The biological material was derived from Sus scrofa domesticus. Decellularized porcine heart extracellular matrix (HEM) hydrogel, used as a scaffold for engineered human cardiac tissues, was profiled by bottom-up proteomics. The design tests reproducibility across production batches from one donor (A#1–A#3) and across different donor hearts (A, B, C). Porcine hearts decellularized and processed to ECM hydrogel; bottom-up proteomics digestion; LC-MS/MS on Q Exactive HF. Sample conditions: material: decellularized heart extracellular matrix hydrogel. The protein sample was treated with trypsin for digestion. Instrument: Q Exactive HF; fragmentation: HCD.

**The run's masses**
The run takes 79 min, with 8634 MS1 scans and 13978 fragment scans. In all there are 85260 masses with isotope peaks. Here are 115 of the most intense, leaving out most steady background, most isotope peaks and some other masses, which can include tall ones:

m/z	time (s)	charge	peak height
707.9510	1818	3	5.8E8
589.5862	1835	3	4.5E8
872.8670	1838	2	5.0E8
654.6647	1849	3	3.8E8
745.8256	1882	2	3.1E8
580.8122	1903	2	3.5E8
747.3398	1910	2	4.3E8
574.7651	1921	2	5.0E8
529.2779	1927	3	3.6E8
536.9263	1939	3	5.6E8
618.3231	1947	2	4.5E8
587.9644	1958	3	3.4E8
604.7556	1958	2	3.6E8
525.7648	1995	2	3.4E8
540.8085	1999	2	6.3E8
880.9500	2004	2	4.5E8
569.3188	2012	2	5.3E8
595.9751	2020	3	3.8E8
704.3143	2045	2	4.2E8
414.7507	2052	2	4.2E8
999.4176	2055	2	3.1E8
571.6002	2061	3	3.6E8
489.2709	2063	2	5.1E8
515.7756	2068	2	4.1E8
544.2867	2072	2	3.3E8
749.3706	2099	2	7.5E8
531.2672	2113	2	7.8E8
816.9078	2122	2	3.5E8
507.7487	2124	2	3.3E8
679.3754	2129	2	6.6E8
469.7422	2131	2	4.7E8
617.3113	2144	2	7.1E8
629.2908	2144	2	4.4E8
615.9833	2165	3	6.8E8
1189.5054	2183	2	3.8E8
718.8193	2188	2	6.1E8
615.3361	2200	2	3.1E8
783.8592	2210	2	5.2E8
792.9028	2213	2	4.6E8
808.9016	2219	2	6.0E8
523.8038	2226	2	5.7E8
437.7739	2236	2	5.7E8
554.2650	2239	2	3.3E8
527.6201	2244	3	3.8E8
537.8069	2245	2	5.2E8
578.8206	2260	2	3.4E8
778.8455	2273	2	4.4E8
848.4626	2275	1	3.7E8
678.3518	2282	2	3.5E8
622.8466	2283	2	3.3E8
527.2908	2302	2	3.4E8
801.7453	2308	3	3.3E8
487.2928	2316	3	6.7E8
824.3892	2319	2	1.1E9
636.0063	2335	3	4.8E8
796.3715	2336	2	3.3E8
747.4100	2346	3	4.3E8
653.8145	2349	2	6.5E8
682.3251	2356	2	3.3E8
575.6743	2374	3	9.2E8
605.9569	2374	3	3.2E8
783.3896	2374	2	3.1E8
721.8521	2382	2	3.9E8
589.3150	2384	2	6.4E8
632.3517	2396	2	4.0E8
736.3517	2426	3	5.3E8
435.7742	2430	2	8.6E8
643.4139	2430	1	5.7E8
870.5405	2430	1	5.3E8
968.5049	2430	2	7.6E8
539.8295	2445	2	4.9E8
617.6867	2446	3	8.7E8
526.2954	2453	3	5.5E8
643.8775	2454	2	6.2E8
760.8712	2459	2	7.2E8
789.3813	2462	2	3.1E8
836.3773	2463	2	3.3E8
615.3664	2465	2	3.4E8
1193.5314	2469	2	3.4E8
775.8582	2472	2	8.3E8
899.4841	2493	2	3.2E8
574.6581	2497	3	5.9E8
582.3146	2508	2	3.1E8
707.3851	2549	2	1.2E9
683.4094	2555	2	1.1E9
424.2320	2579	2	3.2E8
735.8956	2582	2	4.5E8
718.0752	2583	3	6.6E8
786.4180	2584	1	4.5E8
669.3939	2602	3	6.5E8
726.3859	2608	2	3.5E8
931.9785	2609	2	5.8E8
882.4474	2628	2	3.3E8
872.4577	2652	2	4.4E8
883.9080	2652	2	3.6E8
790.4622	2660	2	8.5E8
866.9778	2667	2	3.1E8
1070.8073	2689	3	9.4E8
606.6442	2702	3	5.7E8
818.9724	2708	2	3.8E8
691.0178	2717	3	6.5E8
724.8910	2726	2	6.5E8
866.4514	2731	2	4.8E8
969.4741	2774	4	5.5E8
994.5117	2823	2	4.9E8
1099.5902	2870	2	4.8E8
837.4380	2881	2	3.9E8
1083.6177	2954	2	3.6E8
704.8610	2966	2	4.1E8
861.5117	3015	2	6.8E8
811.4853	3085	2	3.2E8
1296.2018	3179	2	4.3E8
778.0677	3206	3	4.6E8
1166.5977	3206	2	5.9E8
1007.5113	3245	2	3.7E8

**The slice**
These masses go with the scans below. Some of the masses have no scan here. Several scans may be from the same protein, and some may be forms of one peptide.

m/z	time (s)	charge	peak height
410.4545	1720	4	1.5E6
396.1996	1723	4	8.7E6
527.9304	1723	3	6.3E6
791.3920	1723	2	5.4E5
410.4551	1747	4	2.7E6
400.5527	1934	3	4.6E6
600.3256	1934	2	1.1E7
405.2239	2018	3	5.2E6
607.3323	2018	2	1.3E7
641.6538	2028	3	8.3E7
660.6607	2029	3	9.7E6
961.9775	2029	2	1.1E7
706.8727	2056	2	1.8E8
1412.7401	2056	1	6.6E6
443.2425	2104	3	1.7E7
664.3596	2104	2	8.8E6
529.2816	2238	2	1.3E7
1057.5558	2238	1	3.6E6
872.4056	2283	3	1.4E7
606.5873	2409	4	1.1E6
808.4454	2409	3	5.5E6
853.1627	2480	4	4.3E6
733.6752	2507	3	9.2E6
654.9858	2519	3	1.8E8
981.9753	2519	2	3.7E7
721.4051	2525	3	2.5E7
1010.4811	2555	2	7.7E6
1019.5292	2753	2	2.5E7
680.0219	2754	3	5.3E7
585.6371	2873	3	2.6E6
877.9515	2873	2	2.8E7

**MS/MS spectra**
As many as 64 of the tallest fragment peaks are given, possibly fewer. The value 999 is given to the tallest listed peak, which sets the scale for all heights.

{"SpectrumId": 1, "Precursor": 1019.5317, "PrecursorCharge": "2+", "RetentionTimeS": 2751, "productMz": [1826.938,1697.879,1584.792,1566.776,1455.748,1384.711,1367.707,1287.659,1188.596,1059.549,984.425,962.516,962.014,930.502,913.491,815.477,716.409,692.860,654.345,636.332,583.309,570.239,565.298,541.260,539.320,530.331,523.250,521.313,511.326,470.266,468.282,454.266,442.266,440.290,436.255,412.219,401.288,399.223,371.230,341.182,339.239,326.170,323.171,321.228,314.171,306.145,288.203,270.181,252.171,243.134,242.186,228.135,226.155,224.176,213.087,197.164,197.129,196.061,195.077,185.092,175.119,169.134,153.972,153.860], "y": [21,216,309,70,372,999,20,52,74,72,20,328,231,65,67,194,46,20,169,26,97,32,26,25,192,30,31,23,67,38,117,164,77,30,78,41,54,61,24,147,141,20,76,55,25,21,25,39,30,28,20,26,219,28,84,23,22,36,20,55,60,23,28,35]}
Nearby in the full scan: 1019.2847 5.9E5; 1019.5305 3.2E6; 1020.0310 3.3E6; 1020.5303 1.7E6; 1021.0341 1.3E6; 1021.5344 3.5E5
Explained peaks: 169.134 = internal-PV-CO, 175.119 = y1, 185.092 = a2, 195.077 = b2-H2O, 197.129 = internal-PV, 213.087 = b2, 226.155 = internal-PK, 242.186 = internal-KL, 243.134 = internal-LE, 288.203 = y2, 314.171 = internal-LEA, 323.171 = b3-H2O, 326.170 = internal-PVE, 339.239 = internal-PKL, 341.182 = b3, 371.230 = internal-KLE, 401.288 = y3, 436.255 = b4-H2O, 442.266 = internal-KLEA, 454.266 = b4, 468.282 = internal-PKLE, 530.331 = y4, 539.320 = internal-PKLEA, 565.298 = b5-H2O, 570.239 = internal-PVEED, 583.309 = b5, 636.332 = b6-H2O, 654.345 = b6, 692.860 = y11++, 716.409 = y5, 815.477 = y6, 913.491 = y15++, 930.502 = y7, 962.014 = y16++, 962.516 = y16++ isotope, 1059.549 = y8, 1188.596 = y9, 1287.659 = y10, 1384.711 = y11, 1455.748 = y12, 1566.776 = y13-H2O, 1584.792 = y13, 1697.879 = y14
Hits: {"DPKLEAPVEEDVWEILR": 0.99}
From: Myosin-binding protein C, cardiac-type (A0A8D0VYE9)

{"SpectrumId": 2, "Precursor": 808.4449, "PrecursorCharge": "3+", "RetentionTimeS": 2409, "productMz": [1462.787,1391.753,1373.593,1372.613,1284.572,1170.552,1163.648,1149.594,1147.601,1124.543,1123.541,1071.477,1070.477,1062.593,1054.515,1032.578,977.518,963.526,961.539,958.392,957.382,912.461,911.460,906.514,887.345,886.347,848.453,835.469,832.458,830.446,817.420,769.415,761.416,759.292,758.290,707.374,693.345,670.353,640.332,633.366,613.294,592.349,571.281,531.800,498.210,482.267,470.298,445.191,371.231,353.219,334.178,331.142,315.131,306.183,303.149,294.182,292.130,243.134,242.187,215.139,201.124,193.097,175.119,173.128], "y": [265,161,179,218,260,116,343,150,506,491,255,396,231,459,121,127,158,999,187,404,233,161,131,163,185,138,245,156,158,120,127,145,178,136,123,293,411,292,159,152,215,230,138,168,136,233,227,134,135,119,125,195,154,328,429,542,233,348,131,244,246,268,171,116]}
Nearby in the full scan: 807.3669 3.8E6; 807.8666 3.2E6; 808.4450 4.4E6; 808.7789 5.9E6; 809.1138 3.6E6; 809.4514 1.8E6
Explained peaks: 173.128 = internal-SI-CO, 201.124 = internal-SI, 215.139 = internal-LT, 242.187 = b2, 292.130 = internal-YQ, 294.182 = y2, 315.131 = internal-DQA, 353.219 = b3-H2O, 371.231 = b3, 470.298 = b4, 482.267 = y9++, 531.800 = y10++, 592.349 = y5, 633.366 = b5, 707.374 = y6, 761.416 = b6, 830.446 = b7-H2O, 835.469 = y7, 848.453 = b7, 906.514 = y8, 961.539 = b8, 963.526 = y9, 977.518 = y18++, 1032.578 = b9, 1062.593 = y10, 1147.601 = b10, 1163.648 = y11, 1391.753 = y13, 1462.787 = y14
Hits: {"KLEVYQSIADLTVGAKDQAVFK": 0.99}
From: Myosin-binding protein C, cardiac-type (A0A8D0VYE9)
Likely also present: LESDVLAQMEYC(cam)R, 2+, precursor 807.37. Ions: 175.119 = y1, 243.134 = b2, 445.191 = b4, 498.210 = y3, 1070.477 = y8, 1284.572 = y10

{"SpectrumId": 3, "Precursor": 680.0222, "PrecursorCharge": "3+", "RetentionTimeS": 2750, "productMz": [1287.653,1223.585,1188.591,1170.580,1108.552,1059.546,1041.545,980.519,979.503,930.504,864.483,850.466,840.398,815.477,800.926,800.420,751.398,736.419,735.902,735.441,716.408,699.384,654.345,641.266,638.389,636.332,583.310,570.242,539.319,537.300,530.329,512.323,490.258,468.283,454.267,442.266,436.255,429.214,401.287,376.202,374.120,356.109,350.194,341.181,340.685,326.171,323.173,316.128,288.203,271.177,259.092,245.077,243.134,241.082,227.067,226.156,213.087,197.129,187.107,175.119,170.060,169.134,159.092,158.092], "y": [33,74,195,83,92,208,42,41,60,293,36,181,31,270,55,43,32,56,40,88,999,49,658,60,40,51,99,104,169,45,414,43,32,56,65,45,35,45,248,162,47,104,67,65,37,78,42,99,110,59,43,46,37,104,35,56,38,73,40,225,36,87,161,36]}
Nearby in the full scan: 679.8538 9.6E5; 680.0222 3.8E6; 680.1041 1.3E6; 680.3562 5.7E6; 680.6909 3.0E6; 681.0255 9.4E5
The same neutral mass as scan 1, in a different charge state and at about the same time. The peaks in common include that scan's y3, y4, y5, y6, y7, y8, y9 and y10.
Explained peaks: 158.092 = y1-NH3, 159.092 = immonium W, 169.134 = internal-PV-CO, 175.119 = y1, 197.129 = internal-PV, 213.087 = b2, 226.156 = internal-PK, 227.067 = internal-ED-H2O, 241.082 = internal-EE-H2O, 243.134 = internal-LE, 245.077 = internal-ED, 259.092 = internal-EE, 271.177 = y2-NH3, 288.203 = y2, 316.128 = internal-WE, 323.173 = b3-H2O, 326.171 = internal-PVE, 341.181 = b3, 350.194 = y5-NH3++, 356.109 = internal-EED-H2O, 374.120 = internal-EED, 376.202 = b7++, 401.287 = y3, 429.214 = internal-WEI, 436.255 = b4-H2O, 442.266 = internal-KLEA, 454.267 = b4, 468.283 = internal-PKLE, 490.258 = b9++, 512.323 = y4-H2O, 530.329 = y4, 539.319 = internal-PKLEA, 570.242 = internal-PVEED, 583.310 = b5, 636.332 = b6-H2O, 654.345 = b6, 699.384 = y5-NH3, 716.408 = y5, 751.398 = b7, 815.477 = y6, 850.466 = b8, 930.504 = y7, 979.503 = b9, 1041.545 = y8-H2O, 1059.546 = y8, 1108.552 = b10, 1170.580 = y9-H2O, 1188.591 = y9, 1223.585 = b11, 1287.653 = y10
Hits: {"DPKLEAPVEEDVWEILR": 0.99}
From: Myosin-binding protein C, cardiac-type (A0A8D0VYE9)

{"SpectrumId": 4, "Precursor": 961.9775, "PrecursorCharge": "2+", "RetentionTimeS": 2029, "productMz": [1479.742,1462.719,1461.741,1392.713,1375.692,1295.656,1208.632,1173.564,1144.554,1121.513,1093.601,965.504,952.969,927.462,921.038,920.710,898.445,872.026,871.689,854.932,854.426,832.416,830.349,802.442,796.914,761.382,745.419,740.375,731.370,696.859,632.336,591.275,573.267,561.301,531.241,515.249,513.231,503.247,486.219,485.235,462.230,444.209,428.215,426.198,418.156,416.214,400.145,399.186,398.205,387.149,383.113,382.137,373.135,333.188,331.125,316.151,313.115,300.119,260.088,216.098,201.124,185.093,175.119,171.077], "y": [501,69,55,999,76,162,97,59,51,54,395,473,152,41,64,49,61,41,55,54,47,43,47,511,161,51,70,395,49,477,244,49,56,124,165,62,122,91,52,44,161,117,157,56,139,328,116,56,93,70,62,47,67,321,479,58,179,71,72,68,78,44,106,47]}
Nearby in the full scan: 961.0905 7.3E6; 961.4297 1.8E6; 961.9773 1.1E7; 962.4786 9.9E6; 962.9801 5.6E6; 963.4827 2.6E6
Explained peaks: 175.119 = y1, 185.093 = internal-SP, 201.124 = internal-IS, 216.098 = b3, 260.088 = internal-GSD, 300.119 = internal-PSD, 313.115 = b4-H2O, 316.151 = internal-SDI, 331.125 = b4, 333.188 = y3, 387.149 = internal-SPSD, 416.214 = a5, 426.198 = b5-H2O, 428.215 = internal-PSDK, 444.209 = b5, 462.230 = y4, 503.247 = a6, 513.231 = b6-H2O, 531.241 = b6, 561.301 = y5, 591.275 = internal-PSDKY, 632.336 = y6, 696.859 = y13++, 731.370 = b15++, 740.375 = y14++, 745.419 = y7, 796.914 = y15++, 802.442 = y8, 830.349 = b9, 854.426 = y16++, 854.932 = y16++ isotope, 952.969 = prec-H2O++, 965.504 = y9, 1093.601 = y10, 1121.513 = b11, 1208.632 = y11, 1295.656 = y12, 1375.692 = y13-NH3, 1392.713 = y13, 1462.719 = y14-NH3, 1479.742 = y14
Hits: {"AGSDISPSDKYGLAVEGTR": 0.99}
From: Myosin-binding protein C, cardiac-type (A0A8D0VYE9)

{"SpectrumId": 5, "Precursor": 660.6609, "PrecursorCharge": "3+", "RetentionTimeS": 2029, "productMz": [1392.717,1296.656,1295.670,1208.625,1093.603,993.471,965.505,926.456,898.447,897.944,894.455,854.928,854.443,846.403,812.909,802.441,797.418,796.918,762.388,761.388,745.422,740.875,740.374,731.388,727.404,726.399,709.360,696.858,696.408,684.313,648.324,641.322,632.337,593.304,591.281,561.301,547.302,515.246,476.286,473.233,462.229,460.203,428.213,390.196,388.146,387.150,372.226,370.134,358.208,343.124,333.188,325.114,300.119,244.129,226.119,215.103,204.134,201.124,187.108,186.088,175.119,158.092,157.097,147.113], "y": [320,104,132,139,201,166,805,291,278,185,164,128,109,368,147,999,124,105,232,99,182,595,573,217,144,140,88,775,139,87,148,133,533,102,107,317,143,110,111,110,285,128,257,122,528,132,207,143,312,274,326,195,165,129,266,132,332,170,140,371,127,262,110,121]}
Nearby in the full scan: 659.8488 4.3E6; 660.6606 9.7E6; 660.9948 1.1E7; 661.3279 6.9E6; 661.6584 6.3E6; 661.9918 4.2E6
Relative to scan 4, the neutral mass is about 57.02 Da heavier. Shared peaks include that scan's y9, y10, y11, y12, y13, y13++, y14++ and y15++. Moved by the same mass: that scan's b4 to 388.146.
Explained peaks: 158.092 = a2, 175.119 = y1, 186.088 = b2, 201.124 = internal-IS, 244.129 = internal-DK, 300.119 = internal-PSD, 333.188 = y3, 370.134 = b4-H2O, 387.150 = internal-SPSD, 388.146 = b4, 428.213 = internal-PSDK, 462.229 = y4, 547.302 = y10++, 561.301 = y5, 591.281 = internal-PSDKY, 632.337 = y6, 696.858 = y13++, 727.404 = y7-H2O, 740.374 = y14++, 740.875 = y14++ isotope, 745.422 = y7, 796.918 = y15++, 797.418 = y15++ isotope, 802.441 = y8, 897.944 = y17++, 898.447 = y17++ isotope, 926.456 = y18++, 965.505 = y9, 1093.603 = y10, 1208.625 = y11, 1295.670 = y12, 1392.717 = y13
Hits: {"(cam)-AGSDISPSDKYGLAVEGTR": 0.90}
From: Myosin-binding protein C, cardiac-type (A0A8D0VYE9)

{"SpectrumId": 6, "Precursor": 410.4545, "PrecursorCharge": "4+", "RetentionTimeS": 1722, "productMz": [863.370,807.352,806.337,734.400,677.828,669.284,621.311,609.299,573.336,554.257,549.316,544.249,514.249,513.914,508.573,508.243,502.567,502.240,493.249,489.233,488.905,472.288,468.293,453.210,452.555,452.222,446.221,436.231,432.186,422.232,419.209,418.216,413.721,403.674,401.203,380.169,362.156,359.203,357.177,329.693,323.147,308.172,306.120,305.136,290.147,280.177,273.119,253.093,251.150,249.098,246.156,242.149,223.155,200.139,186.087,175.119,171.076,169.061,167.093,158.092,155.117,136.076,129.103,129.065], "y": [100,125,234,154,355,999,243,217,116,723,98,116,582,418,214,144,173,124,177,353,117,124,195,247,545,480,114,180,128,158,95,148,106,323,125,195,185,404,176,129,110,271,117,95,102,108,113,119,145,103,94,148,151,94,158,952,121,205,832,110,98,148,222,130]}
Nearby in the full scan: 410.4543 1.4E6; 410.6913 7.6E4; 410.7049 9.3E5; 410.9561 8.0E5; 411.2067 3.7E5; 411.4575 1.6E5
Explained peaks: 129.103 = a2, 136.076 = immonium Y, 158.092 = y1-NH3, 175.119 = y1, 273.119 = y2-NH3, 290.147 = y2, 323.147 = internal-GQH, 432.186 = y6++, 436.231 = internal-QLH(cam), 452.222 = y10+++, 452.555 = y10+++ isotope, 453.210 = y3, 488.905 = b12+++, 513.914 = y12+++, 514.249 = y12+++ isotope, 544.249 = y8-NH3++, 549.316 = internal-LQLH(cam), 554.257 = y4, 609.299 = y9++, 669.284 = y5, 677.828 = y10++, 863.370 = y6
Hits: {"VGQHLQLH(cam)DTYDR": 0.60, "VGQH(cam)LQLHDTYDR": 0.05, "(cam)-VGQHLQLHDTYDR": 0.05}
The peaks do not settle the modification site.
From: Myosin-binding protein C, cardiac-type (A0A8D0VYE9), if the peptide is right

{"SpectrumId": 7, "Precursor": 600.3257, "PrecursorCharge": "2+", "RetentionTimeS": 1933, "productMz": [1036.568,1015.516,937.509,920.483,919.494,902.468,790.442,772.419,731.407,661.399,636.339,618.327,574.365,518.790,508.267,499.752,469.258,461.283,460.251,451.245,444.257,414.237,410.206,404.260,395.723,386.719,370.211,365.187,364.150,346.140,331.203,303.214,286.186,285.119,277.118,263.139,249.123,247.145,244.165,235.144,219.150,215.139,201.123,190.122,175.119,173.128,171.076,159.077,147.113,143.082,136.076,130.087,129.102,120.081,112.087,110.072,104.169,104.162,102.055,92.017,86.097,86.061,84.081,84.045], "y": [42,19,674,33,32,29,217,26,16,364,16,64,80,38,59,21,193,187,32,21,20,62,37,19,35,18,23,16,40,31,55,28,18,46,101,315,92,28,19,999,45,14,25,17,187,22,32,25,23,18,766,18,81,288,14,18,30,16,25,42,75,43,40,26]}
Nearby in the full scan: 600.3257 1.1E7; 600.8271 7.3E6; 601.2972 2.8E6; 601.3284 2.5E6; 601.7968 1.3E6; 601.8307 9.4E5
Explained peaks: 84.045 = immonium E-H2O, 84.081 = immonium K-NH3, 86.097 = immonium L/I, 102.055 = immonium E, 112.087 = immonium R-NH3, 120.081 = immonium F, 136.076 = immonium Y, 159.077 = internal-GT, 173.128 = internal-SI-CO, 175.119 = y1, 201.123 = internal-SI, 219.150 = internal-VF-CO, 235.144 = a2, 247.145 = internal-VF, 249.123 = internal-FE-CO, 263.139 = b2, 277.118 = internal-FE, 286.186 = y2-NH3, 303.214 = y2, 331.203 = y6++, 346.140 = internal-FES-H2O, 364.150 = internal-FES, 386.719 = y7-H2O++, 395.723 = y7++, 404.260 = y3, 410.206 = b3, 444.257 = y4-NH3, 460.251 = y8-H2O++, 461.283 = y4, 469.258 = y8++, 518.790 = y9++, 574.365 = y5, 661.399 = y6, 790.442 = y7, 919.494 = y8-H2O, 920.483 = y8-NH3, 937.509 = y8, 1036.568 = y9
Hits: {"YVFESIGTKR": 0.99}
From: a variant or close relative of Myosin-binding protein C, cardiac-type (A0A8D0VYE9)

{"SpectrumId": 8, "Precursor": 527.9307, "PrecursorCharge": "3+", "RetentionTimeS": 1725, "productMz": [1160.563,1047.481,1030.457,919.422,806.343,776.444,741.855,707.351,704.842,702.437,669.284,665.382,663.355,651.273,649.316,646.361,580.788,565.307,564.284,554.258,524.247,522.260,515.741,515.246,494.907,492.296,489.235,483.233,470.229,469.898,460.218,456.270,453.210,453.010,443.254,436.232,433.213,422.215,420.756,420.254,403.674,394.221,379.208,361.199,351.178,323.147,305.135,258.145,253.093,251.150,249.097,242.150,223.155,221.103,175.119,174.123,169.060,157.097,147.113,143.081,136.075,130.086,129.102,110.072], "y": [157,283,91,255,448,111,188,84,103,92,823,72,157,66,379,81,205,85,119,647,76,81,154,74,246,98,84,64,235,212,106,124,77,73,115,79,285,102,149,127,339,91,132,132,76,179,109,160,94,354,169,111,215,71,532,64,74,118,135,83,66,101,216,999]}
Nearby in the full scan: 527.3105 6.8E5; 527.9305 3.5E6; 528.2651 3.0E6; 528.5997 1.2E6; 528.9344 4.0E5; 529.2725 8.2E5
Explained peaks: 110.072 = immonium H, 129.102 = a2, 136.075 = immonium Y, 157.097 = b2, 175.119 = y1, 223.155 = internal-HL-CO, 242.150 = internal-LQ, 251.150 = internal-HL, 253.093 = internal-HD, 323.147 = internal-GQH, 379.208 = internal-QHL, 394.221 = a4, 403.674 = y6++, 422.215 = b4, 433.213 = y10+++, 436.232 = internal-GQHL, 453.210 = y3, 460.218 = y7++, 492.296 = internal-HLQL, 494.907 = y12+++, 515.246 = y8-H2O++, 515.741 = y8-NH3++, 522.260 = prec-NH3+++, 524.247 = y8++, 554.258 = y4, 580.788 = y9++, 649.316 = y10++, 651.273 = y5-H2O, 663.355 = b6, 669.284 = y5, 704.842 = y11-NH3++, 741.855 = y12++, 776.444 = b7, 806.343 = y6, 919.422 = y7, 1030.457 = y8-NH3, 1047.481 = y8, 1160.563 = y9
Hits: {"VGQHLQLHDTYDR": 0.99}
From: Myosin-binding protein C, cardiac-type (A0A8D0VYE9)

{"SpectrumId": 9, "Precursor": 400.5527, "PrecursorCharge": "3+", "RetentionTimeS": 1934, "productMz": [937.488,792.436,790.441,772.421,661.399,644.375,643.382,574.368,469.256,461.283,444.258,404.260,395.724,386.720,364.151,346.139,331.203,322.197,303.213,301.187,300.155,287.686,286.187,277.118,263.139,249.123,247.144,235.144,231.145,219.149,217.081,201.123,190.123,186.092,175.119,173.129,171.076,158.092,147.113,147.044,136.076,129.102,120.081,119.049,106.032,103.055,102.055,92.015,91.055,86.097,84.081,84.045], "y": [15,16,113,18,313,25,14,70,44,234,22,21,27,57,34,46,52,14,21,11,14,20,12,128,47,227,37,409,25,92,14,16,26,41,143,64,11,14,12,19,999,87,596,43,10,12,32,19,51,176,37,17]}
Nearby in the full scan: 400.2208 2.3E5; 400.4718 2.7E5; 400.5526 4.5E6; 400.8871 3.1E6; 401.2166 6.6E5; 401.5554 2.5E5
The same neutral mass as scan 7, at another charge and at about the same time. Shared peaks include scan 7's y3, y4, y5, y6, y6++, y7, y7++ and y8++.
Explained peaks: 84.045 = immonium E-H2O, 84.081 = immonium K-NH3, 86.097 = immonium L/I, 102.055 = immonium E, 120.081 = immonium F, 136.076 = immonium Y, 158.092 = y1-NH3, 173.129 = internal-SI-CO, 175.119 = y1, 201.123 = internal-SI, 217.081 = internal-ES, 219.149 = internal-VF-CO, 231.145 = y4++, 235.144 = a2, 247.144 = internal-VF, 249.123 = internal-FE-CO, 263.139 = b2, 277.118 = internal-FE, 286.187 = y2-NH3, 287.686 = y5++, 303.213 = y2, 322.197 = y6-H2O++, 331.203 = y6++, 346.139 = internal-FES-H2O, 364.151 = internal-FES, 386.720 = y7-H2O++, 395.724 = y7++, 404.260 = y3, 444.258 = y4-NH3, 461.283 = y4, 469.256 = y8++, 574.368 = y5, 643.382 = y6-H2O, 644.375 = y6-NH3, 661.399 = y6, 790.441 = y7
Hits: {"YVFESIGTKR": 0.99}
From: a variant or close relative of Myosin-binding protein C, cardiac-type (A0A8D0VYE9)

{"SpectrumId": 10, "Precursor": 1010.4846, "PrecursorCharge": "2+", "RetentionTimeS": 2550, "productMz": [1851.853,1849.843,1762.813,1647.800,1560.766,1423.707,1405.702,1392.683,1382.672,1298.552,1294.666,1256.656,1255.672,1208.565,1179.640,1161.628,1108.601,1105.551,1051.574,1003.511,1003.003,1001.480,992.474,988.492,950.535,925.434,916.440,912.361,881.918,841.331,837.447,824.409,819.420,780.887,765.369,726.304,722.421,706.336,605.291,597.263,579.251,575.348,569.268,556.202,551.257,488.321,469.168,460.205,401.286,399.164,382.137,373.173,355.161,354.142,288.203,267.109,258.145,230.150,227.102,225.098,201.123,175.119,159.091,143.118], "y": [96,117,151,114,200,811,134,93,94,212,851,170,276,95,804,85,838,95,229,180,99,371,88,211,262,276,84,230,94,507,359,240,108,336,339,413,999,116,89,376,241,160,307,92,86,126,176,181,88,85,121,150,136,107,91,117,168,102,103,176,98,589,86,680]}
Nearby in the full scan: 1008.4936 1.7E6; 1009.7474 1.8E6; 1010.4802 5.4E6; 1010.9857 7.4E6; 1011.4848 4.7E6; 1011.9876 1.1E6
Explained peaks: 143.118 = a1, 175.119 = y1, 201.123 = internal-SL, 225.098 = internal-SH, 230.150 = a2, 258.145 = b2, 267.109 = internal-HE, 288.203 = y2, 354.142 = internal-SHE, 355.161 = b3-H2O, 373.173 = b3, 382.137 = internal-HED, 401.286 = y3, 460.205 = b4, 469.168 = internal-DSHE, 488.321 = y4, 569.268 = a5, 575.348 = y5, 579.251 = b5-H2O, 597.263 = b5, 722.421 = y6, 726.304 = b6, 780.887 = y14++, 824.409 = y15++, 837.447 = y7, 841.331 = b7, 881.918 = y16++, 912.361 = b8, 925.434 = y17++, 950.535 = y8, 1001.480 = prec-H2O++, 1051.574 = y9, 1108.601 = y10, 1161.628 = y11-H2O, 1179.640 = y11, 1294.666 = y12, 1298.552 = b12, 1405.702 = y13-H2O, 1423.707 = y13, 1560.766 = y14, 1647.800 = y15, 1762.813 = y16, 1849.843 = y17
Hits: {"(cam)-ISDSHEDAGTLDFSSLLR": 0.90}
From: Myosin-binding protein C, cardiac-type (A0A8D0VYE9)

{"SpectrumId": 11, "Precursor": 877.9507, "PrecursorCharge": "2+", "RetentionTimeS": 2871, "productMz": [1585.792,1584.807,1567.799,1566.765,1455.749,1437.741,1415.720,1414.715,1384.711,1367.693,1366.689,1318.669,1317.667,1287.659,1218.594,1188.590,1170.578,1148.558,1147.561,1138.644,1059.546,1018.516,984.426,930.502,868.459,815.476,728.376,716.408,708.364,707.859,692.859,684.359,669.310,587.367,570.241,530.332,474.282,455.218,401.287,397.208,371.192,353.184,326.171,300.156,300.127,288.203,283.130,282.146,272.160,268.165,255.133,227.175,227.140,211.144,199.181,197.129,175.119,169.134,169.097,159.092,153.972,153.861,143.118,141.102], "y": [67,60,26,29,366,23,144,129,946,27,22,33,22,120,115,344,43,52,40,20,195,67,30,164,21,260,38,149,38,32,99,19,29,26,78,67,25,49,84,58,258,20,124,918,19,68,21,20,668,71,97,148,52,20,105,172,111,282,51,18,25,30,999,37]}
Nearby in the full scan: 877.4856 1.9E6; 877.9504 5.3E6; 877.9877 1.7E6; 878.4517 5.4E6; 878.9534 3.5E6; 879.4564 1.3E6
Against scan 3, this peptide measures about 283.16 Da lighter. Recurring here: that scan's y3, y4, y5, y6, y7, y8, y9 and y10. Shifted by that mass: that scan's b5 to 300.156 (b2 here), b6 to 371.192 (b3 here).
Explained peaks: 141.102 = internal-AP-CO, 143.118 = a1, 159.092 = immonium W, 169.097 = internal-AP, 169.134 = internal-PV-CO, 175.119 = y1, 197.129 = internal-PV, 199.181 = internal-IL-CO, 227.175 = internal-IL, 268.165 = internal-APV, 272.160 = a2, 282.146 = b2-H2O, 288.203 = y2, 300.156 = b2, 326.171 = internal-PVE, 353.184 = b3-H2O, 371.192 = b3, 397.208 = internal-EAPV, 401.287 = y3, 530.332 = y4, 570.241 = internal-PVEED, 669.310 = internal-PVEEDV, 692.859 = y11++, 716.408 = y5, 728.376 = y12++, 815.476 = y6, 930.502 = y7, 1059.546 = y8, 1170.578 = y9-H2O, 1188.590 = y9, 1287.659 = y10, 1366.689 = y11-H2O, 1367.693 = y11-NH3, 1384.711 = y11, 1437.741 = y12-H2O, 1455.749 = y12
Hits: {"(cam)-LEAPVEEDVWEILR": 0.50}
From: Myosin-binding protein C, cardiac-type (A0A8D0VYE9), if the peptide is right

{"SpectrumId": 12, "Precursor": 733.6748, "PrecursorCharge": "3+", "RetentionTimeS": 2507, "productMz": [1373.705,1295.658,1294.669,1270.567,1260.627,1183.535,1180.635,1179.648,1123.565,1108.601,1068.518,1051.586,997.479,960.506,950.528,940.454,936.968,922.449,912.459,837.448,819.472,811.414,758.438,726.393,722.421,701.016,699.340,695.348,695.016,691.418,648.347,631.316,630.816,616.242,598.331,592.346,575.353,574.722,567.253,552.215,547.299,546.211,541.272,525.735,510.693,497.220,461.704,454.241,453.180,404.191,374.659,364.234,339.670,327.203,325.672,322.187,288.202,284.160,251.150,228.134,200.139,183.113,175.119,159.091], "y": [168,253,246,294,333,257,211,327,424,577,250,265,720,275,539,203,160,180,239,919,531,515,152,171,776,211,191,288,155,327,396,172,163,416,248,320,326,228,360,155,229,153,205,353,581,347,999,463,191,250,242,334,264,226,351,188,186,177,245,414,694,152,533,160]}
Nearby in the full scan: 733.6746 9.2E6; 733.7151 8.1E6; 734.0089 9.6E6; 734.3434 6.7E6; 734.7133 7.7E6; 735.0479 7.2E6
Compared with scan 10, the neutral mass is about 179.05 Da heavier. Recurring here: that scan's y5, y6, y7, y8, y9, y10, y11 and y12. Moved by the same mass: that scan's b3 to 552.215 (b4 here).
Explained peaks: 175.119 = y1, 288.202 = y2, 339.670 = b6-H3PO4++, 404.191 = b7-H3PO4++, 453.180 = b7++, 454.241 = b4-H3PO4, 461.704 = b8-H3PO4++, 497.220 = b9-H3PO4++, 510.693 = b8++, 525.735 = b10-H3PO4++, 541.272 = b5-H3PO4, 546.211 = b9++, 552.215 = b4, 574.722 = b10++, 575.353 = y5, 616.242 = b11-H2O++, 701.016 = prec-H3PO4+++, 722.421 = y6, 837.448 = y7, 950.528 = y8, 1051.586 = y9, 1108.601 = y10, 1179.648 = y11, 1294.669 = y12
Hits: {"RIS(ph)DSHEDAGTLDFSSLLR": 0.85, "RISDS(ph)HEDAGTLDFSSLLR": 0.10}
The peaks do not settle the modification site.
From: Myosin-binding protein C, cardiac-type (A0A8D0VYE9)

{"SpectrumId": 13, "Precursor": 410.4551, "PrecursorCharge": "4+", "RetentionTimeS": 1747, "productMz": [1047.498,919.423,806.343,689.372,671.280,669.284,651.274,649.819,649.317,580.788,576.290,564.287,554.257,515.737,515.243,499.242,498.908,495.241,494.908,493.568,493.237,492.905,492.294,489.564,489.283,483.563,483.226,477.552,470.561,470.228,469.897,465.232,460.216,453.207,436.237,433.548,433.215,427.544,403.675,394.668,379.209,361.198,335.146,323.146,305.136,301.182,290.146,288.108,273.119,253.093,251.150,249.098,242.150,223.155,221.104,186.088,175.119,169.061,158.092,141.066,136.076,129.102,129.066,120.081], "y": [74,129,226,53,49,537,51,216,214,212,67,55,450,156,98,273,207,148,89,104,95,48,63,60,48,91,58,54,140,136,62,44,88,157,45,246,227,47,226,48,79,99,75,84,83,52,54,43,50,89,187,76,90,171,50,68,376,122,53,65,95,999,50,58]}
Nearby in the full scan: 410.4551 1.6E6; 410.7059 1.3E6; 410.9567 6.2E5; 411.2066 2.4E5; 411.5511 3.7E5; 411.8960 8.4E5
Explained peaks: nothing assigned
Hits: unidentified

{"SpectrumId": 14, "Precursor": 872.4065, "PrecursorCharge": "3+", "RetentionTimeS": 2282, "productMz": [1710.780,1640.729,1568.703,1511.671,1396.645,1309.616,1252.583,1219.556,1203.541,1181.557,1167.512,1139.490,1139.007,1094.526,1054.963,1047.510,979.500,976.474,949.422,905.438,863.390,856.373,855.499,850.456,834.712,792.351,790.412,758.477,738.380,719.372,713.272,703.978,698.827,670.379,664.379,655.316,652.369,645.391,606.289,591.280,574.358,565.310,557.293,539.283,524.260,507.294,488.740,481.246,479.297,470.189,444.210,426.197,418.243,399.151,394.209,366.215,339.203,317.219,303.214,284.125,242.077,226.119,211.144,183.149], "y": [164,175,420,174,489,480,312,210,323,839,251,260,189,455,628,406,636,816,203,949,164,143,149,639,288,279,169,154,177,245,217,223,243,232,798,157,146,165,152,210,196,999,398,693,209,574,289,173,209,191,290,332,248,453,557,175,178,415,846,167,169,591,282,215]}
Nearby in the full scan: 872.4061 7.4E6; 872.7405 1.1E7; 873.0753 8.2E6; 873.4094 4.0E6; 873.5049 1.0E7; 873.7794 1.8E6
Explained peaks: 183.149 = a2, 211.144 = b2, 226.119 = internal-PAG, 284.125 = internal-APD, 303.214 = y2, 339.203 = b4, 394.209 = internal-PAGPA, 399.151 = internal-PDAD, 418.243 = y3, 470.189 = internal-PDADA, 479.297 = a6, 481.246 = y7-H2O++, 507.294 = b6, 565.310 = y4, 591.280 = y9++, 655.316 = y11++, 664.379 = y5, 698.827 = y12++, 719.372 = b8, 790.412 = b9, 834.712 = y25+++, 850.456 = y6, 905.438 = b10, 976.474 = b11, 979.500 = y7, 1047.510 = b12, 1054.963 = y20++, 1094.526 = y8, 1139.007 = y22++, 1167.512 = y23++, 1181.557 = y9, 1219.556 = b14, 1309.616 = y11, 1396.645 = y12, 1511.671 = y13, 1568.703 = y14, 1710.780 = y16
Hits: {"IPAGPAPDADAAGDSGASDEWVFDRK": 0.80, "PIAGPAPDADAAGDSGASDEWVFDRK": 0.20}
The order of two neighbouring residues is in doubt.
From: Myosin-binding protein C, cardiac-type (A0A8D0VYE9), if the peptide is right

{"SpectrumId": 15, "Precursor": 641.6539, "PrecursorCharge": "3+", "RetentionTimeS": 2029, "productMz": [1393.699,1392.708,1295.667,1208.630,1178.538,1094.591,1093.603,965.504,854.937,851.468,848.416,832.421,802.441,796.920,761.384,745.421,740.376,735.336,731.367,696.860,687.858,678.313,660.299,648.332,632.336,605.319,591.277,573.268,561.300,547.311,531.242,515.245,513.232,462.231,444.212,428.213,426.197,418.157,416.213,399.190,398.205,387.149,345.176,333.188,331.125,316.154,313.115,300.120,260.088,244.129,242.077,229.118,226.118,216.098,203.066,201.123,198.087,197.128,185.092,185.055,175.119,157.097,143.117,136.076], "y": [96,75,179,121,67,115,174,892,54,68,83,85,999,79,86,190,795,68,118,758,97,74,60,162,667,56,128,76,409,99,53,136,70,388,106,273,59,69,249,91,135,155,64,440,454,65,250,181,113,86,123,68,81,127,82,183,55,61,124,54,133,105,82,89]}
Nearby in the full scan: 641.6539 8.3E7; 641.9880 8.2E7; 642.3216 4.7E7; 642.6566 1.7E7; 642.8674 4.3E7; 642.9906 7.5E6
Same neutral mass as scan 4, in a different charge state and at about the same time. The peaks in common include that scan's y9, y10, y11, y12, y13, y13++, y14++ and y15++.
Explained peaks: 136.076 = immonium Y, 157.097 = internal-SP-CO, 175.119 = y1, 185.055 = internal-SD-H2O, 185.092 = internal-SP, 198.087 = b3-H2O, 201.123 = internal-IS, 203.066 = internal-SD, 216.098 = b3, 229.118 = internal-DI, 242.077 = internal-GSD-H2O, 244.129 = internal-DK, 260.088 = internal-GSD, 300.120 = internal-PSD, 313.115 = b4-H2O, 331.125 = b4, 333.188 = y3, 387.149 = internal-SPSD, 416.213 = a5, 426.197 = b5-H2O, 428.213 = internal-PSDK, 444.212 = b5, 462.231 = y4, 513.232 = b6-H2O, 531.242 = b6, 547.311 = y10++, 561.300 = y5, 591.277 = internal-PSDKY, 632.336 = y6, 648.332 = y12++, 687.858 = y13-H2O++, 696.860 = y13++, 731.367 = b15++, 740.376 = y14++, 745.421 = y7, 796.920 = y15++, 802.441 = y8, 965.504 = y9, 1093.603 = y10, 1178.538 = b12, 1208.630 = y11, 1295.667 = y12, 1392.708 = y13, 1393.699 = y13 isotope
Hits: {"AGSDISPSDKYGLAVEGTR": 0.99}
From: Myosin-binding protein C, cardiac-type (A0A8D0VYE9)

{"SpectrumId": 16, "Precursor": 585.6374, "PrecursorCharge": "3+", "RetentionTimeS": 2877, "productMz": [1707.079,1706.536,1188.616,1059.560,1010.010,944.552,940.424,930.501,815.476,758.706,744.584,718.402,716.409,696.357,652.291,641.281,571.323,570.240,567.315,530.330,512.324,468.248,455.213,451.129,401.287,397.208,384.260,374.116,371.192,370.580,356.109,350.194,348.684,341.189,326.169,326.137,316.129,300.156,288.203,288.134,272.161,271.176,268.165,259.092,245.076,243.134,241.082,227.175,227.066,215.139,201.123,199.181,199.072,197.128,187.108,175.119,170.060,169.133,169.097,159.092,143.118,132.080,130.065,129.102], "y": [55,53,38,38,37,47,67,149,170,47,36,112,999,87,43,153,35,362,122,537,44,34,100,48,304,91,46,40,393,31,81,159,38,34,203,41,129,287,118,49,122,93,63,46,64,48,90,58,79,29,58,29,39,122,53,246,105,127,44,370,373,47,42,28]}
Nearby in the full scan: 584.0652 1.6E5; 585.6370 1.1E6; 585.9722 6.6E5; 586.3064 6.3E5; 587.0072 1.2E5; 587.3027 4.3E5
Relative to scan 3, the neutral mass is about 283.15 Da lighter. Shared peaks include that scan's y1, y2, y3, y4, y5, y6 and y7. Moved by the same mass: that scan's b5 to 300.156 (b2 here), b6 to 371.192 (b3 here), b7 to 468.248 (b4 here), b8 to 567.315 (b5 here), b9 to 696.357 (b6 here).
Explained peaks: 143.118 = a1, 159.092 = immonium W, 169.097 = internal-AP, 169.133 = internal-PV-CO, 175.119 = y1, 197.128 = internal-PV, 199.181 = internal-IL-CO, 215.139 = internal-EI-CO, 227.066 = internal-ED-H2O, 227.175 = internal-IL, 241.082 = internal-EE-H2O, 243.134 = internal-EI, 245.076 = internal-ED, 259.092 = internal-EE, 268.165 = internal-APV, 271.176 = y2-NH3, 272.161 = a2, 288.134 = internal-WE-CO, 288.203 = y2, 300.156 = b2, 316.129 = internal-WE, 326.169 = internal-PVE, 350.194 = y5-NH3++, 356.109 = internal-EED-H2O, 371.192 = b3, 374.116 = internal-EED, 384.260 = y3-NH3, 397.208 = internal-EAPV, 401.287 = y3, 455.213 = internal-PVEE, 468.248 = b4, 512.324 = y4-H2O, 530.330 = y4, 567.315 = b5, 570.240 = internal-PVEED, 696.357 = b6, 716.409 = y5, 815.476 = y6, 930.501 = y7, 940.424 = b8
Hits: {"(cam)-LEAPVEEDVWEILR": 0.75}
From: Myosin-binding protein C, cardiac-type (A0A8D0VYE9), if the peptide is right

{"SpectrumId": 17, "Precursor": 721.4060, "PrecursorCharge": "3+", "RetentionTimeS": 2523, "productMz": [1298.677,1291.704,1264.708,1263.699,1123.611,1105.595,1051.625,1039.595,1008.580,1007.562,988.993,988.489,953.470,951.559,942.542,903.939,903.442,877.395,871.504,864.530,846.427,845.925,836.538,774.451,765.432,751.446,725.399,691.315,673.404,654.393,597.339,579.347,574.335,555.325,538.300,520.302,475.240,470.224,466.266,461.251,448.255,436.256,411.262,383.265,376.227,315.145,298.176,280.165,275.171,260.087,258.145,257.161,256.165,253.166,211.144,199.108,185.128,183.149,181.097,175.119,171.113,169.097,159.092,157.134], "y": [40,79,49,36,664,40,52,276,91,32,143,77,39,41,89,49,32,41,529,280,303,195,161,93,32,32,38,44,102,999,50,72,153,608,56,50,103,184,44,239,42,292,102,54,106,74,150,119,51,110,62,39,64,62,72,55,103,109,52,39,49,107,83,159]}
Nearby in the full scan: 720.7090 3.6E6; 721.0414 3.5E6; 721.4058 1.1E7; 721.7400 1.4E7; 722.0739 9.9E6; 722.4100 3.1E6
Explained peaks: 159.092 = immonium W, 169.097 = internal-PA, 171.113 = b1, 181.097 = internal-PT-H2O, 183.149 = internal-PI-CO, 199.108 = internal-PT, 211.144 = internal-PI, 257.161 = y2-H2O, 258.145 = y2-NH3, 260.087 = internal-SGD, 275.171 = y2, 280.165 = internal-PIS-H2O, 298.176 = internal-PIS, 315.145 = internal-WQ, 376.227 = b6++, 411.262 = internal-PTVI, 436.256 = y7++, 461.251 = y3, 466.266 = internal-PAPTV, 470.224 = internal-PISGD, 520.302 = y9++, 538.300 = b4-NH3, 555.325 = b4, 574.335 = y4, 579.347 = internal-PAPTVI, 597.339 = internal-PTVIW, 654.393 = b5, 673.404 = y5, 725.399 = internal-PTVIWQ, 751.446 = b6, 774.451 = y6, 836.538 = a7, 864.530 = b7, 871.504 = y7, 942.542 = y8, 951.559 = b8, 1008.580 = b9, 1039.595 = y9, 1105.595 = b10-H2O, 1123.611 = b10, 1263.699 = a12, 1264.708 = a12 isotope, 1291.704 = b12, 1298.677 = y12
Hits: {"(cam)-LRLDVPISGDPAPTVIWQK": 0.80}
From: Myosin-binding protein C, cardiac-type (A0A8D0VYE9), if the peptide is right

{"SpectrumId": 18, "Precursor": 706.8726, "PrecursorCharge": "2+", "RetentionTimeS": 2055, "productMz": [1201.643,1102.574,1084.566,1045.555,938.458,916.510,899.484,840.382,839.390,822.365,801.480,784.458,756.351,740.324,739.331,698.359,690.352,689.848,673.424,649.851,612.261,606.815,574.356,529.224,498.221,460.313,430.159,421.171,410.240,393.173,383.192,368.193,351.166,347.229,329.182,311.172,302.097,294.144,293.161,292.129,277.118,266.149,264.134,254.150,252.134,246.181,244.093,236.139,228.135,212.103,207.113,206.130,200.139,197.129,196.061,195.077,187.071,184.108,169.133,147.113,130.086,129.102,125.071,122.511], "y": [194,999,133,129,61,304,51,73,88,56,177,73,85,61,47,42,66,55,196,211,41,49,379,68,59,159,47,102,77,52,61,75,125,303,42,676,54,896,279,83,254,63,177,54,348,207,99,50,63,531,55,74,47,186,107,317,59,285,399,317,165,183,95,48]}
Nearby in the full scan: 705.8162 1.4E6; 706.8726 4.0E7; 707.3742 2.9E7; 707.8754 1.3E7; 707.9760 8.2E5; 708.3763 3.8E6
Explained peaks: 129.102 = y1-H2O, 130.086 = y1-NH3, 147.113 = y1, 169.133 = internal-PV-CO, 184.108 = a2, 187.071 = internal-GE, 195.077 = b2-NH3, 197.129 = internal-PV, 200.139 = internal-QV-CO, 212.103 = b2, 228.135 = internal-QV, 244.093 = internal-DQ, 246.181 = y2, 254.150 = internal-PVG, 293.161 = b3-H2O, 294.144 = b3-NH3, 302.097 = internal-GED, 311.172 = b3, 329.182 = internal-NLT, 347.229 = y3, 351.166 = b4-NH3, 368.193 = b4, 383.192 = internal-PVGE, 430.159 = internal-GEDQ, 460.313 = y4, 498.221 = internal-PVGED, 574.356 = y5, 612.261 = b6, 649.851 = y12++, 673.424 = y6, 698.359 = prec-NH3++, 740.324 = b7, 784.458 = y7-NH3, 801.480 = y7, 822.365 = b8-NH3, 839.390 = b8, 899.484 = y8-NH3, 916.510 = y8, 1045.555 = y9, 1084.566 = y10-H2O, 1102.574 = y10, 1201.643 = y11
Hits: {"NPVGEDQVNLTVK": 0.99}
From: Myosin-binding protein C, cardiac-type (A0A8D0VYE9)

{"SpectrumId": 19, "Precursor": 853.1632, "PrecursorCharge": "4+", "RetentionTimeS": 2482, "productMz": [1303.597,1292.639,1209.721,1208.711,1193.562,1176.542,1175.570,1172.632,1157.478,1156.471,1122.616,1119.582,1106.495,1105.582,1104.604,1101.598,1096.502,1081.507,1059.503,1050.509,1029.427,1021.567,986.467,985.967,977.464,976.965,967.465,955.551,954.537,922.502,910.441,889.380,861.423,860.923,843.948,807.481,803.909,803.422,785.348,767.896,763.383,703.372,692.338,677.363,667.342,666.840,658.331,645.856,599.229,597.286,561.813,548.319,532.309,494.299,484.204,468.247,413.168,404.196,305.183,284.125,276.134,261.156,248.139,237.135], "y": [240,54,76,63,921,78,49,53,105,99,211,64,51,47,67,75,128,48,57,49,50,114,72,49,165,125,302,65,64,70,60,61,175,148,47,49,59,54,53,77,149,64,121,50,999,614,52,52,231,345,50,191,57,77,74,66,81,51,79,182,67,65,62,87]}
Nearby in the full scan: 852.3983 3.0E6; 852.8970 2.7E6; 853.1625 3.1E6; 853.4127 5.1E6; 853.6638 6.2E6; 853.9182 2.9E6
Explained peaks: 237.135 = b2, 276.134 = internal-GFA, 284.125 = internal-PAD, 305.183 = y3, 413.168 = internal-PADE, 484.204 = internal-PADEA, 532.309 = y5, 561.813 = b10++, 597.286 = y11++, 599.229 = internal-PADEAD, 645.856 = b12++, 692.338 = y6, 703.372 = b13++, 763.383 = y7, 767.896 = b14++, 803.422 = b15++, 807.481 = b7, 860.923 = b16++, 861.423 = b16++ isotope, 910.441 = y8, 922.502 = b8, 967.465 = y9, 976.965 = b18-H2O++, 977.464 = b18-NH3++, 985.967 = b18++, 986.467 = b18++ isotope, 1021.567 = b9, 1050.509 = b19-H2O++, 1059.503 = b19++, 1096.502 = y10, 1104.604 = b10-H2O, 1105.582 = b10-NH3, 1122.616 = b10, 1175.570 = y11-H2O, 1176.542 = y11-NH3, 1193.562 = y11, 1292.639 = y12
Hits: {"VHKLTIDDVTPADEADYSFVPEGFAC(cam)NLSAK": 0.99}
From: Myosin-binding protein C, cardiac-type (A0A8D0VYE9)

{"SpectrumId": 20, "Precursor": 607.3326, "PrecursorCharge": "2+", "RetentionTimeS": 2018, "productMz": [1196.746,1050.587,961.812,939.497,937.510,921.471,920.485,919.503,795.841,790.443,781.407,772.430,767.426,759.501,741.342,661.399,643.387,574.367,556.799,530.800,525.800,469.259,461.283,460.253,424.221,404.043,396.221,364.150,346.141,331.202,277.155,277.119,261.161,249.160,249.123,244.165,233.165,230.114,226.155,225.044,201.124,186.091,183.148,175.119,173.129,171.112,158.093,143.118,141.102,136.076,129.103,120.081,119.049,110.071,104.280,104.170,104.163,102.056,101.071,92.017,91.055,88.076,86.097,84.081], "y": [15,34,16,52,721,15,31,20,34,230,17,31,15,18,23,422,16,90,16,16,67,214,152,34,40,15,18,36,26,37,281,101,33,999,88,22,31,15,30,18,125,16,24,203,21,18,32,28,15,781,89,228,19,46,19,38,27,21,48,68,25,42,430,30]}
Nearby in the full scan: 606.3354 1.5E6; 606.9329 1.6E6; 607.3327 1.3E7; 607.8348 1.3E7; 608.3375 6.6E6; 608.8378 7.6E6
Explained peaks: 84.081 = immonium K-NH3, 86.097 = immonium L/I, 102.056 = immonium E, 120.081 = immonium F, 136.076 = immonium Y, 143.118 = internal-IG-CO, 158.093 = y1-NH3, 171.112 = internal-IG, 173.129 = internal-SI-CO, 175.119 = y1, 201.124 = internal-SI, 233.165 = internal-IF-CO, 249.123 = internal-FE-CO, 249.160 = a2, 261.161 = internal-IF, 277.119 = internal-FE, 277.155 = b2, 331.202 = y6++, 346.141 = internal-FES-H2O, 364.150 = internal-FES, 424.221 = b3, 460.253 = y8-H2O++, 461.283 = y4, 469.259 = y8++, 525.800 = y9++, 574.367 = y5, 643.387 = y6-H2O, 661.399 = y6, 772.430 = y7-H2O, 790.443 = y7, 919.503 = y8-H2O, 920.485 = y8-NH3, 937.510 = y8, 1050.587 = y9
Hits: {"YIFESIGTKR": 0.99}
From: Myosin-binding protein C, cardiac-type (A0A8D0VYE9)

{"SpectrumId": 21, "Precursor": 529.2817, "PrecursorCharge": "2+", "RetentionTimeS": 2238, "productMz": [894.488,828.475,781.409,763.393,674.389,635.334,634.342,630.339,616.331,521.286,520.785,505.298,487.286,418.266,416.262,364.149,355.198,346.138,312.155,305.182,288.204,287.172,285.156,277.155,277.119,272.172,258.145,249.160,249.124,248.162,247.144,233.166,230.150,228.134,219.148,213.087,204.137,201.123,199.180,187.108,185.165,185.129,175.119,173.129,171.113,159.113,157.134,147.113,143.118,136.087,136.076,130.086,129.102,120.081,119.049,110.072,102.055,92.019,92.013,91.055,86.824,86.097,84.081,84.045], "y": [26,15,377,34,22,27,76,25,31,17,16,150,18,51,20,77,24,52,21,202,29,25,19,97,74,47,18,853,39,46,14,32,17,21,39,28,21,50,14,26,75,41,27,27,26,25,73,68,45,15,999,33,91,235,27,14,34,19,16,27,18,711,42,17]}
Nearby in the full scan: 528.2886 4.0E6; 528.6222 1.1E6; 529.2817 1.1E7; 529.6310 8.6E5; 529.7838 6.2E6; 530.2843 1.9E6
Compared with scan 20, the neutral mass is about 156.10 Da lighter. The peaks in common include scan 20's b2. Moved by the same mass: that scan's y4 to 305.182 (y3 here), y5 to 418.266 (y4 here), y6 to 505.298 (y5 here), y7 to 634.342 (y6 here), y8 to 781.409 (y7 here).
Explained peaks: 84.045 = immonium E-H2O, 84.081 = immonium K-NH3, 86.097 = immonium L/I, 102.055 = immonium E, 120.081 = immonium F, 129.102 = y1-H2O, 130.086 = y1-NH3, 136.076 = immonium Y, 143.118 = internal-IG-CO, 147.113 = y1, 171.113 = internal-IG, 201.123 = y4-NH3++, 230.150 = y2-H2O, 248.162 = y2, 249.124 = internal-FE-CO, 249.160 = a2, 258.145 = internal-SIG, 277.119 = internal-FE, 277.155 = b2, 287.172 = y3-H2O, 305.182 = y3, 346.138 = internal-FES-H2O, 364.149 = internal-FES, 418.266 = y4, 487.286 = y5-H2O, 505.298 = y5, 616.331 = y6-H2O, 634.342 = y6, 763.393 = y7-H2O, 781.409 = y7, 894.488 = y8
Hits: {"YIFESIGTK": 0.99}
From: Myosin-binding protein C, cardiac-type (A0A8D0VYE9)

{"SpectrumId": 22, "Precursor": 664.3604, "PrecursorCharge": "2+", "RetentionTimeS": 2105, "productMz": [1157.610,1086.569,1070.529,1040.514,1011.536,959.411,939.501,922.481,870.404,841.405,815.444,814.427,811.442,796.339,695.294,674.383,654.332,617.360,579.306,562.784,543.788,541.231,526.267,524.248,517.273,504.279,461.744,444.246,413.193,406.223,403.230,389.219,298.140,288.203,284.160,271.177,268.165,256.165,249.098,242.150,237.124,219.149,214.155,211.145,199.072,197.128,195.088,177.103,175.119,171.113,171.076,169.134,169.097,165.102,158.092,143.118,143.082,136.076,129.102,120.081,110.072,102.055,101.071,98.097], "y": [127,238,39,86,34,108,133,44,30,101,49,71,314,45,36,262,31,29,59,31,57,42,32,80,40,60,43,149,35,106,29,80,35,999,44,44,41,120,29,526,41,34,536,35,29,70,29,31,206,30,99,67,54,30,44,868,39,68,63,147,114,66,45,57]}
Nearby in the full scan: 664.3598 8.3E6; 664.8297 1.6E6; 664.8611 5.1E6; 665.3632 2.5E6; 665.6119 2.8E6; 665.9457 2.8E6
Explained peaks: 101.071 = immonium Q, 110.072 = immonium H, 120.081 = immonium F, 143.118 = a1, 158.092 = y1-NH3, 171.113 = b1, 175.119 = y1, 195.088 = internal-HG, 214.155 = a2, 242.150 = b2, 271.177 = y2-NH3, 288.203 = y2, 389.219 = b3, 403.230 = y3, 406.223 = y7++, 413.193 = internal-FQH, 461.744 = y8-NH3++, 504.279 = y4, 517.273 = b4, 543.788 = y9++, 579.306 = y10++, 617.360 = y5, 654.332 = b5, 674.383 = y6, 811.442 = y7, 922.481 = y8-NH3, 939.501 = y8, 1040.514 = b9, 1086.569 = y9, 1157.610 = y10
Hits: {"(cam)-IAFQHGITDLR": 0.85}
From: Myosin-binding protein C, cardiac-type (A0A8D0VYE9)

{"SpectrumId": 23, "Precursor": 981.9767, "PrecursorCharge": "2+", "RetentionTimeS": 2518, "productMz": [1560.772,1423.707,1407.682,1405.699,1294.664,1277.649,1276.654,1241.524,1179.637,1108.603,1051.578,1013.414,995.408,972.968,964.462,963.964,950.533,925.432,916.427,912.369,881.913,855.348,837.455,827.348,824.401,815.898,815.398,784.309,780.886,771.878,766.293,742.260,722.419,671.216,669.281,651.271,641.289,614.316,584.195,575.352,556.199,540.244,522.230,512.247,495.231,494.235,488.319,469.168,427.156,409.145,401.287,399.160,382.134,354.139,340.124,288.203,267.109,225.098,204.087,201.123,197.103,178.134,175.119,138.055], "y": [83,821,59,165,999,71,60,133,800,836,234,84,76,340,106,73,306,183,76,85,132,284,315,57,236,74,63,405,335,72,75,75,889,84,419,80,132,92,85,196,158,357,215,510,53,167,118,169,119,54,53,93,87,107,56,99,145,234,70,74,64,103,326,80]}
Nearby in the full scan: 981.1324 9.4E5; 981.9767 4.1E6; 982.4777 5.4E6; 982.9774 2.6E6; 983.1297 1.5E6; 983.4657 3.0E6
Compared with scan 10, the neutral mass is about 57.02 Da lighter. Shared peaks include scan 10's y11, y12, y13, y14, y14++, y15++, y16++ and y17++. Moved by the same mass: that scan's b2 to 201.123, b5 to 540.244, b6 to 669.281, b7 to 784.309, b8 to 855.348.
Explained peaks: 175.119 = y1, 197.103 = internal-SH-CO, 201.123 = b2, 225.098 = internal-SH, 267.109 = internal-HE, 288.203 = y2, 340.124 = internal-DSH, 354.139 = internal-SHE, 382.134 = internal-HED, 401.287 = y3, 427.156 = internal-SDSH, 469.168 = internal-DSHE, 488.319 = y4, 512.247 = a5, 522.230 = b5-H2O, 540.244 = b5, 575.352 = y5, 641.289 = a6, 651.271 = b6-H2O, 669.281 = b6, 722.419 = y6, 766.293 = b7-H2O, 771.878 = y14-H2O++, 780.886 = y14++, 784.309 = b7, 815.398 = y15-H2O++, 815.898 = y15-H2O++ isotope, 824.401 = y15++, 827.348 = a8, 855.348 = b8, 881.913 = y16++, 912.369 = b9, 916.427 = y17-H2O++, 925.432 = y17++, 950.533 = y8, 972.968 = prec-H2O++, 995.408 = b10-H2O, 1013.414 = b10, 1051.578 = y9, 1108.603 = y10, 1179.637 = y11, 1241.524 = b12, 1276.654 = y12-H2O, 1277.649 = y12-NH3, 1294.664 = y12, 1405.699 = y13-H2O, 1423.707 = y13, 1560.772 = y14
Hits: {"ISDSHEDAGTLDFSSLLR": 0.99}
From: Myosin-binding protein C, cardiac-type (A0A8D0VYE9)

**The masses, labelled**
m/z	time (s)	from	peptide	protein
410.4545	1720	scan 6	VGQHLQLH(cam)DTYDR (uncertain)	Myosin-binding protein C, cardiac-type (A0A8D0VYE9), if the peptide is right
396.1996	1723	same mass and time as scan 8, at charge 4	VGQHLQLHDTYDR	Myosin-binding protein C, cardiac-type (A0A8D0VYE9)
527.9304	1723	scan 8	VGQHLQLHDTYDR	Myosin-binding protein C, cardiac-type (A0A8D0VYE9)
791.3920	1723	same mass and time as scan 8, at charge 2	VGQHLQLHDTYDR	Myosin-binding protein C, cardiac-type (A0A8D0VYE9)
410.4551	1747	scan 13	unknown	-
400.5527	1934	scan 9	YVFESIGTKR	a variant or close relative of Myosin-binding protein C, cardiac-type (A0A8D0VYE9)
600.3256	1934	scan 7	YVFESIGTKR	a variant or close relative of Myosin-binding protein C, cardiac-type (A0A8D0VYE9)
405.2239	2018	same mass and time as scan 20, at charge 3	YIFESIGTKR	Myosin-binding protein C, cardiac-type (A0A8D0VYE9)
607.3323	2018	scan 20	YIFESIGTKR	Myosin-binding protein C, cardiac-type (A0A8D0VYE9)
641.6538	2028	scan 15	AGSDISPSDKYGLAVEGTR	Myosin-binding protein C, cardiac-type (A0A8D0VYE9)
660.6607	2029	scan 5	(cam)-AGSDISPSDKYGLAVEGTR	Myosin-binding protein C, cardiac-type (A0A8D0VYE9)
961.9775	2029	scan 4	AGSDISPSDKYGLAVEGTR	Myosin-binding protein C, cardiac-type (A0A8D0VYE9)
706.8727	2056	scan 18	NPVGEDQVNLTVK	Myosin-binding protein C, cardiac-type (A0A8D0VYE9)
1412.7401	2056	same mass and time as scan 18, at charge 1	NPVGEDQVNLTVK	Myosin-binding protein C, cardiac-type (A0A8D0VYE9)
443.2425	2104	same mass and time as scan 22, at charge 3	(cam)-IAFQHGITDLR	Myosin-binding protein C, cardiac-type (A0A8D0VYE9)
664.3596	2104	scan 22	(cam)-IAFQHGITDLR	Myosin-binding protein C, cardiac-type (A0A8D0VYE9)
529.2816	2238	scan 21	YIFESIGTK	Myosin-binding protein C, cardiac-type (A0A8D0VYE9)
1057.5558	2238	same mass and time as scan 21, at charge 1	YIFESIGTK	Myosin-binding protein C, cardiac-type (A0A8D0VYE9)
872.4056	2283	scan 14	IPAGPAPDADAAGDSGASDEWVFDRK (uncertain)	Myosin-binding protein C, cardiac-type (A0A8D0VYE9), if the peptide is right
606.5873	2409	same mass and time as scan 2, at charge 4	KLEVYQSIADLTVGAKDQAVFK	Myosin-binding protein C, cardiac-type (A0A8D0VYE9)
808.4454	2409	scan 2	KLEVYQSIADLTVGAKDQAVFK	Myosin-binding protein C, cardiac-type (A0A8D0VYE9)
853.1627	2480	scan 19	VHKLTIDDVTPADEADYSFVPEGFAC(cam)NLSAK	Myosin-binding protein C, cardiac-type (A0A8D0VYE9)
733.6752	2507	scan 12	RIS(ph)DSHEDAGTLDFSSLLR (site uncertain)	Myosin-binding protein C, cardiac-type (A0A8D0VYE9)
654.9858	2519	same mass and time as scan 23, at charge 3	ISDSHEDAGTLDFSSLLR	Myosin-binding protein C, cardiac-type (A0A8D0VYE9)
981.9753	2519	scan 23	ISDSHEDAGTLDFSSLLR	Myosin-binding protein C, cardiac-type (A0A8D0VYE9)
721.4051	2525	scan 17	(cam)-LRLDVPISGDPAPTVIWQK (uncertain)	Myosin-binding protein C, cardiac-type (A0A8D0VYE9), if the peptide is right
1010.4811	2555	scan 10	(cam)-ISDSHEDAGTLDFSSLLR	Myosin-binding protein C, cardiac-type (A0A8D0VYE9)
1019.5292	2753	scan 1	DPKLEAPVEEDVWEILR	Myosin-binding protein C, cardiac-type (A0A8D0VYE9)
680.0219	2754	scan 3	DPKLEAPVEEDVWEILR	Myosin-binding protein C, cardiac-type (A0A8D0VYE9)
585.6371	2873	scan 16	(cam)-LEAPVEEDVWEILR (uncertain)	Myosin-binding protein C, cardiac-type (A0A8D0VYE9), if the peptide is right
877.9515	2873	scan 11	(cam)-LEAPVEEDVWEILR (uncertain)	Myosin-binding protein C, cardiac-type (A0A8D0VYE9), if the peptide is right

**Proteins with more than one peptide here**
- Scans 1, 2, 3, 4, 5, 7, 8, 9, 10, 12, 15, 18, 19, 20, 21, 22 and 23: 12 peptides of Myosin-binding protein C, cardiac-type (A0A8D0VYE9) or of its close relatives. Scans 6, 11, 14, 16 and 17 may belong here too.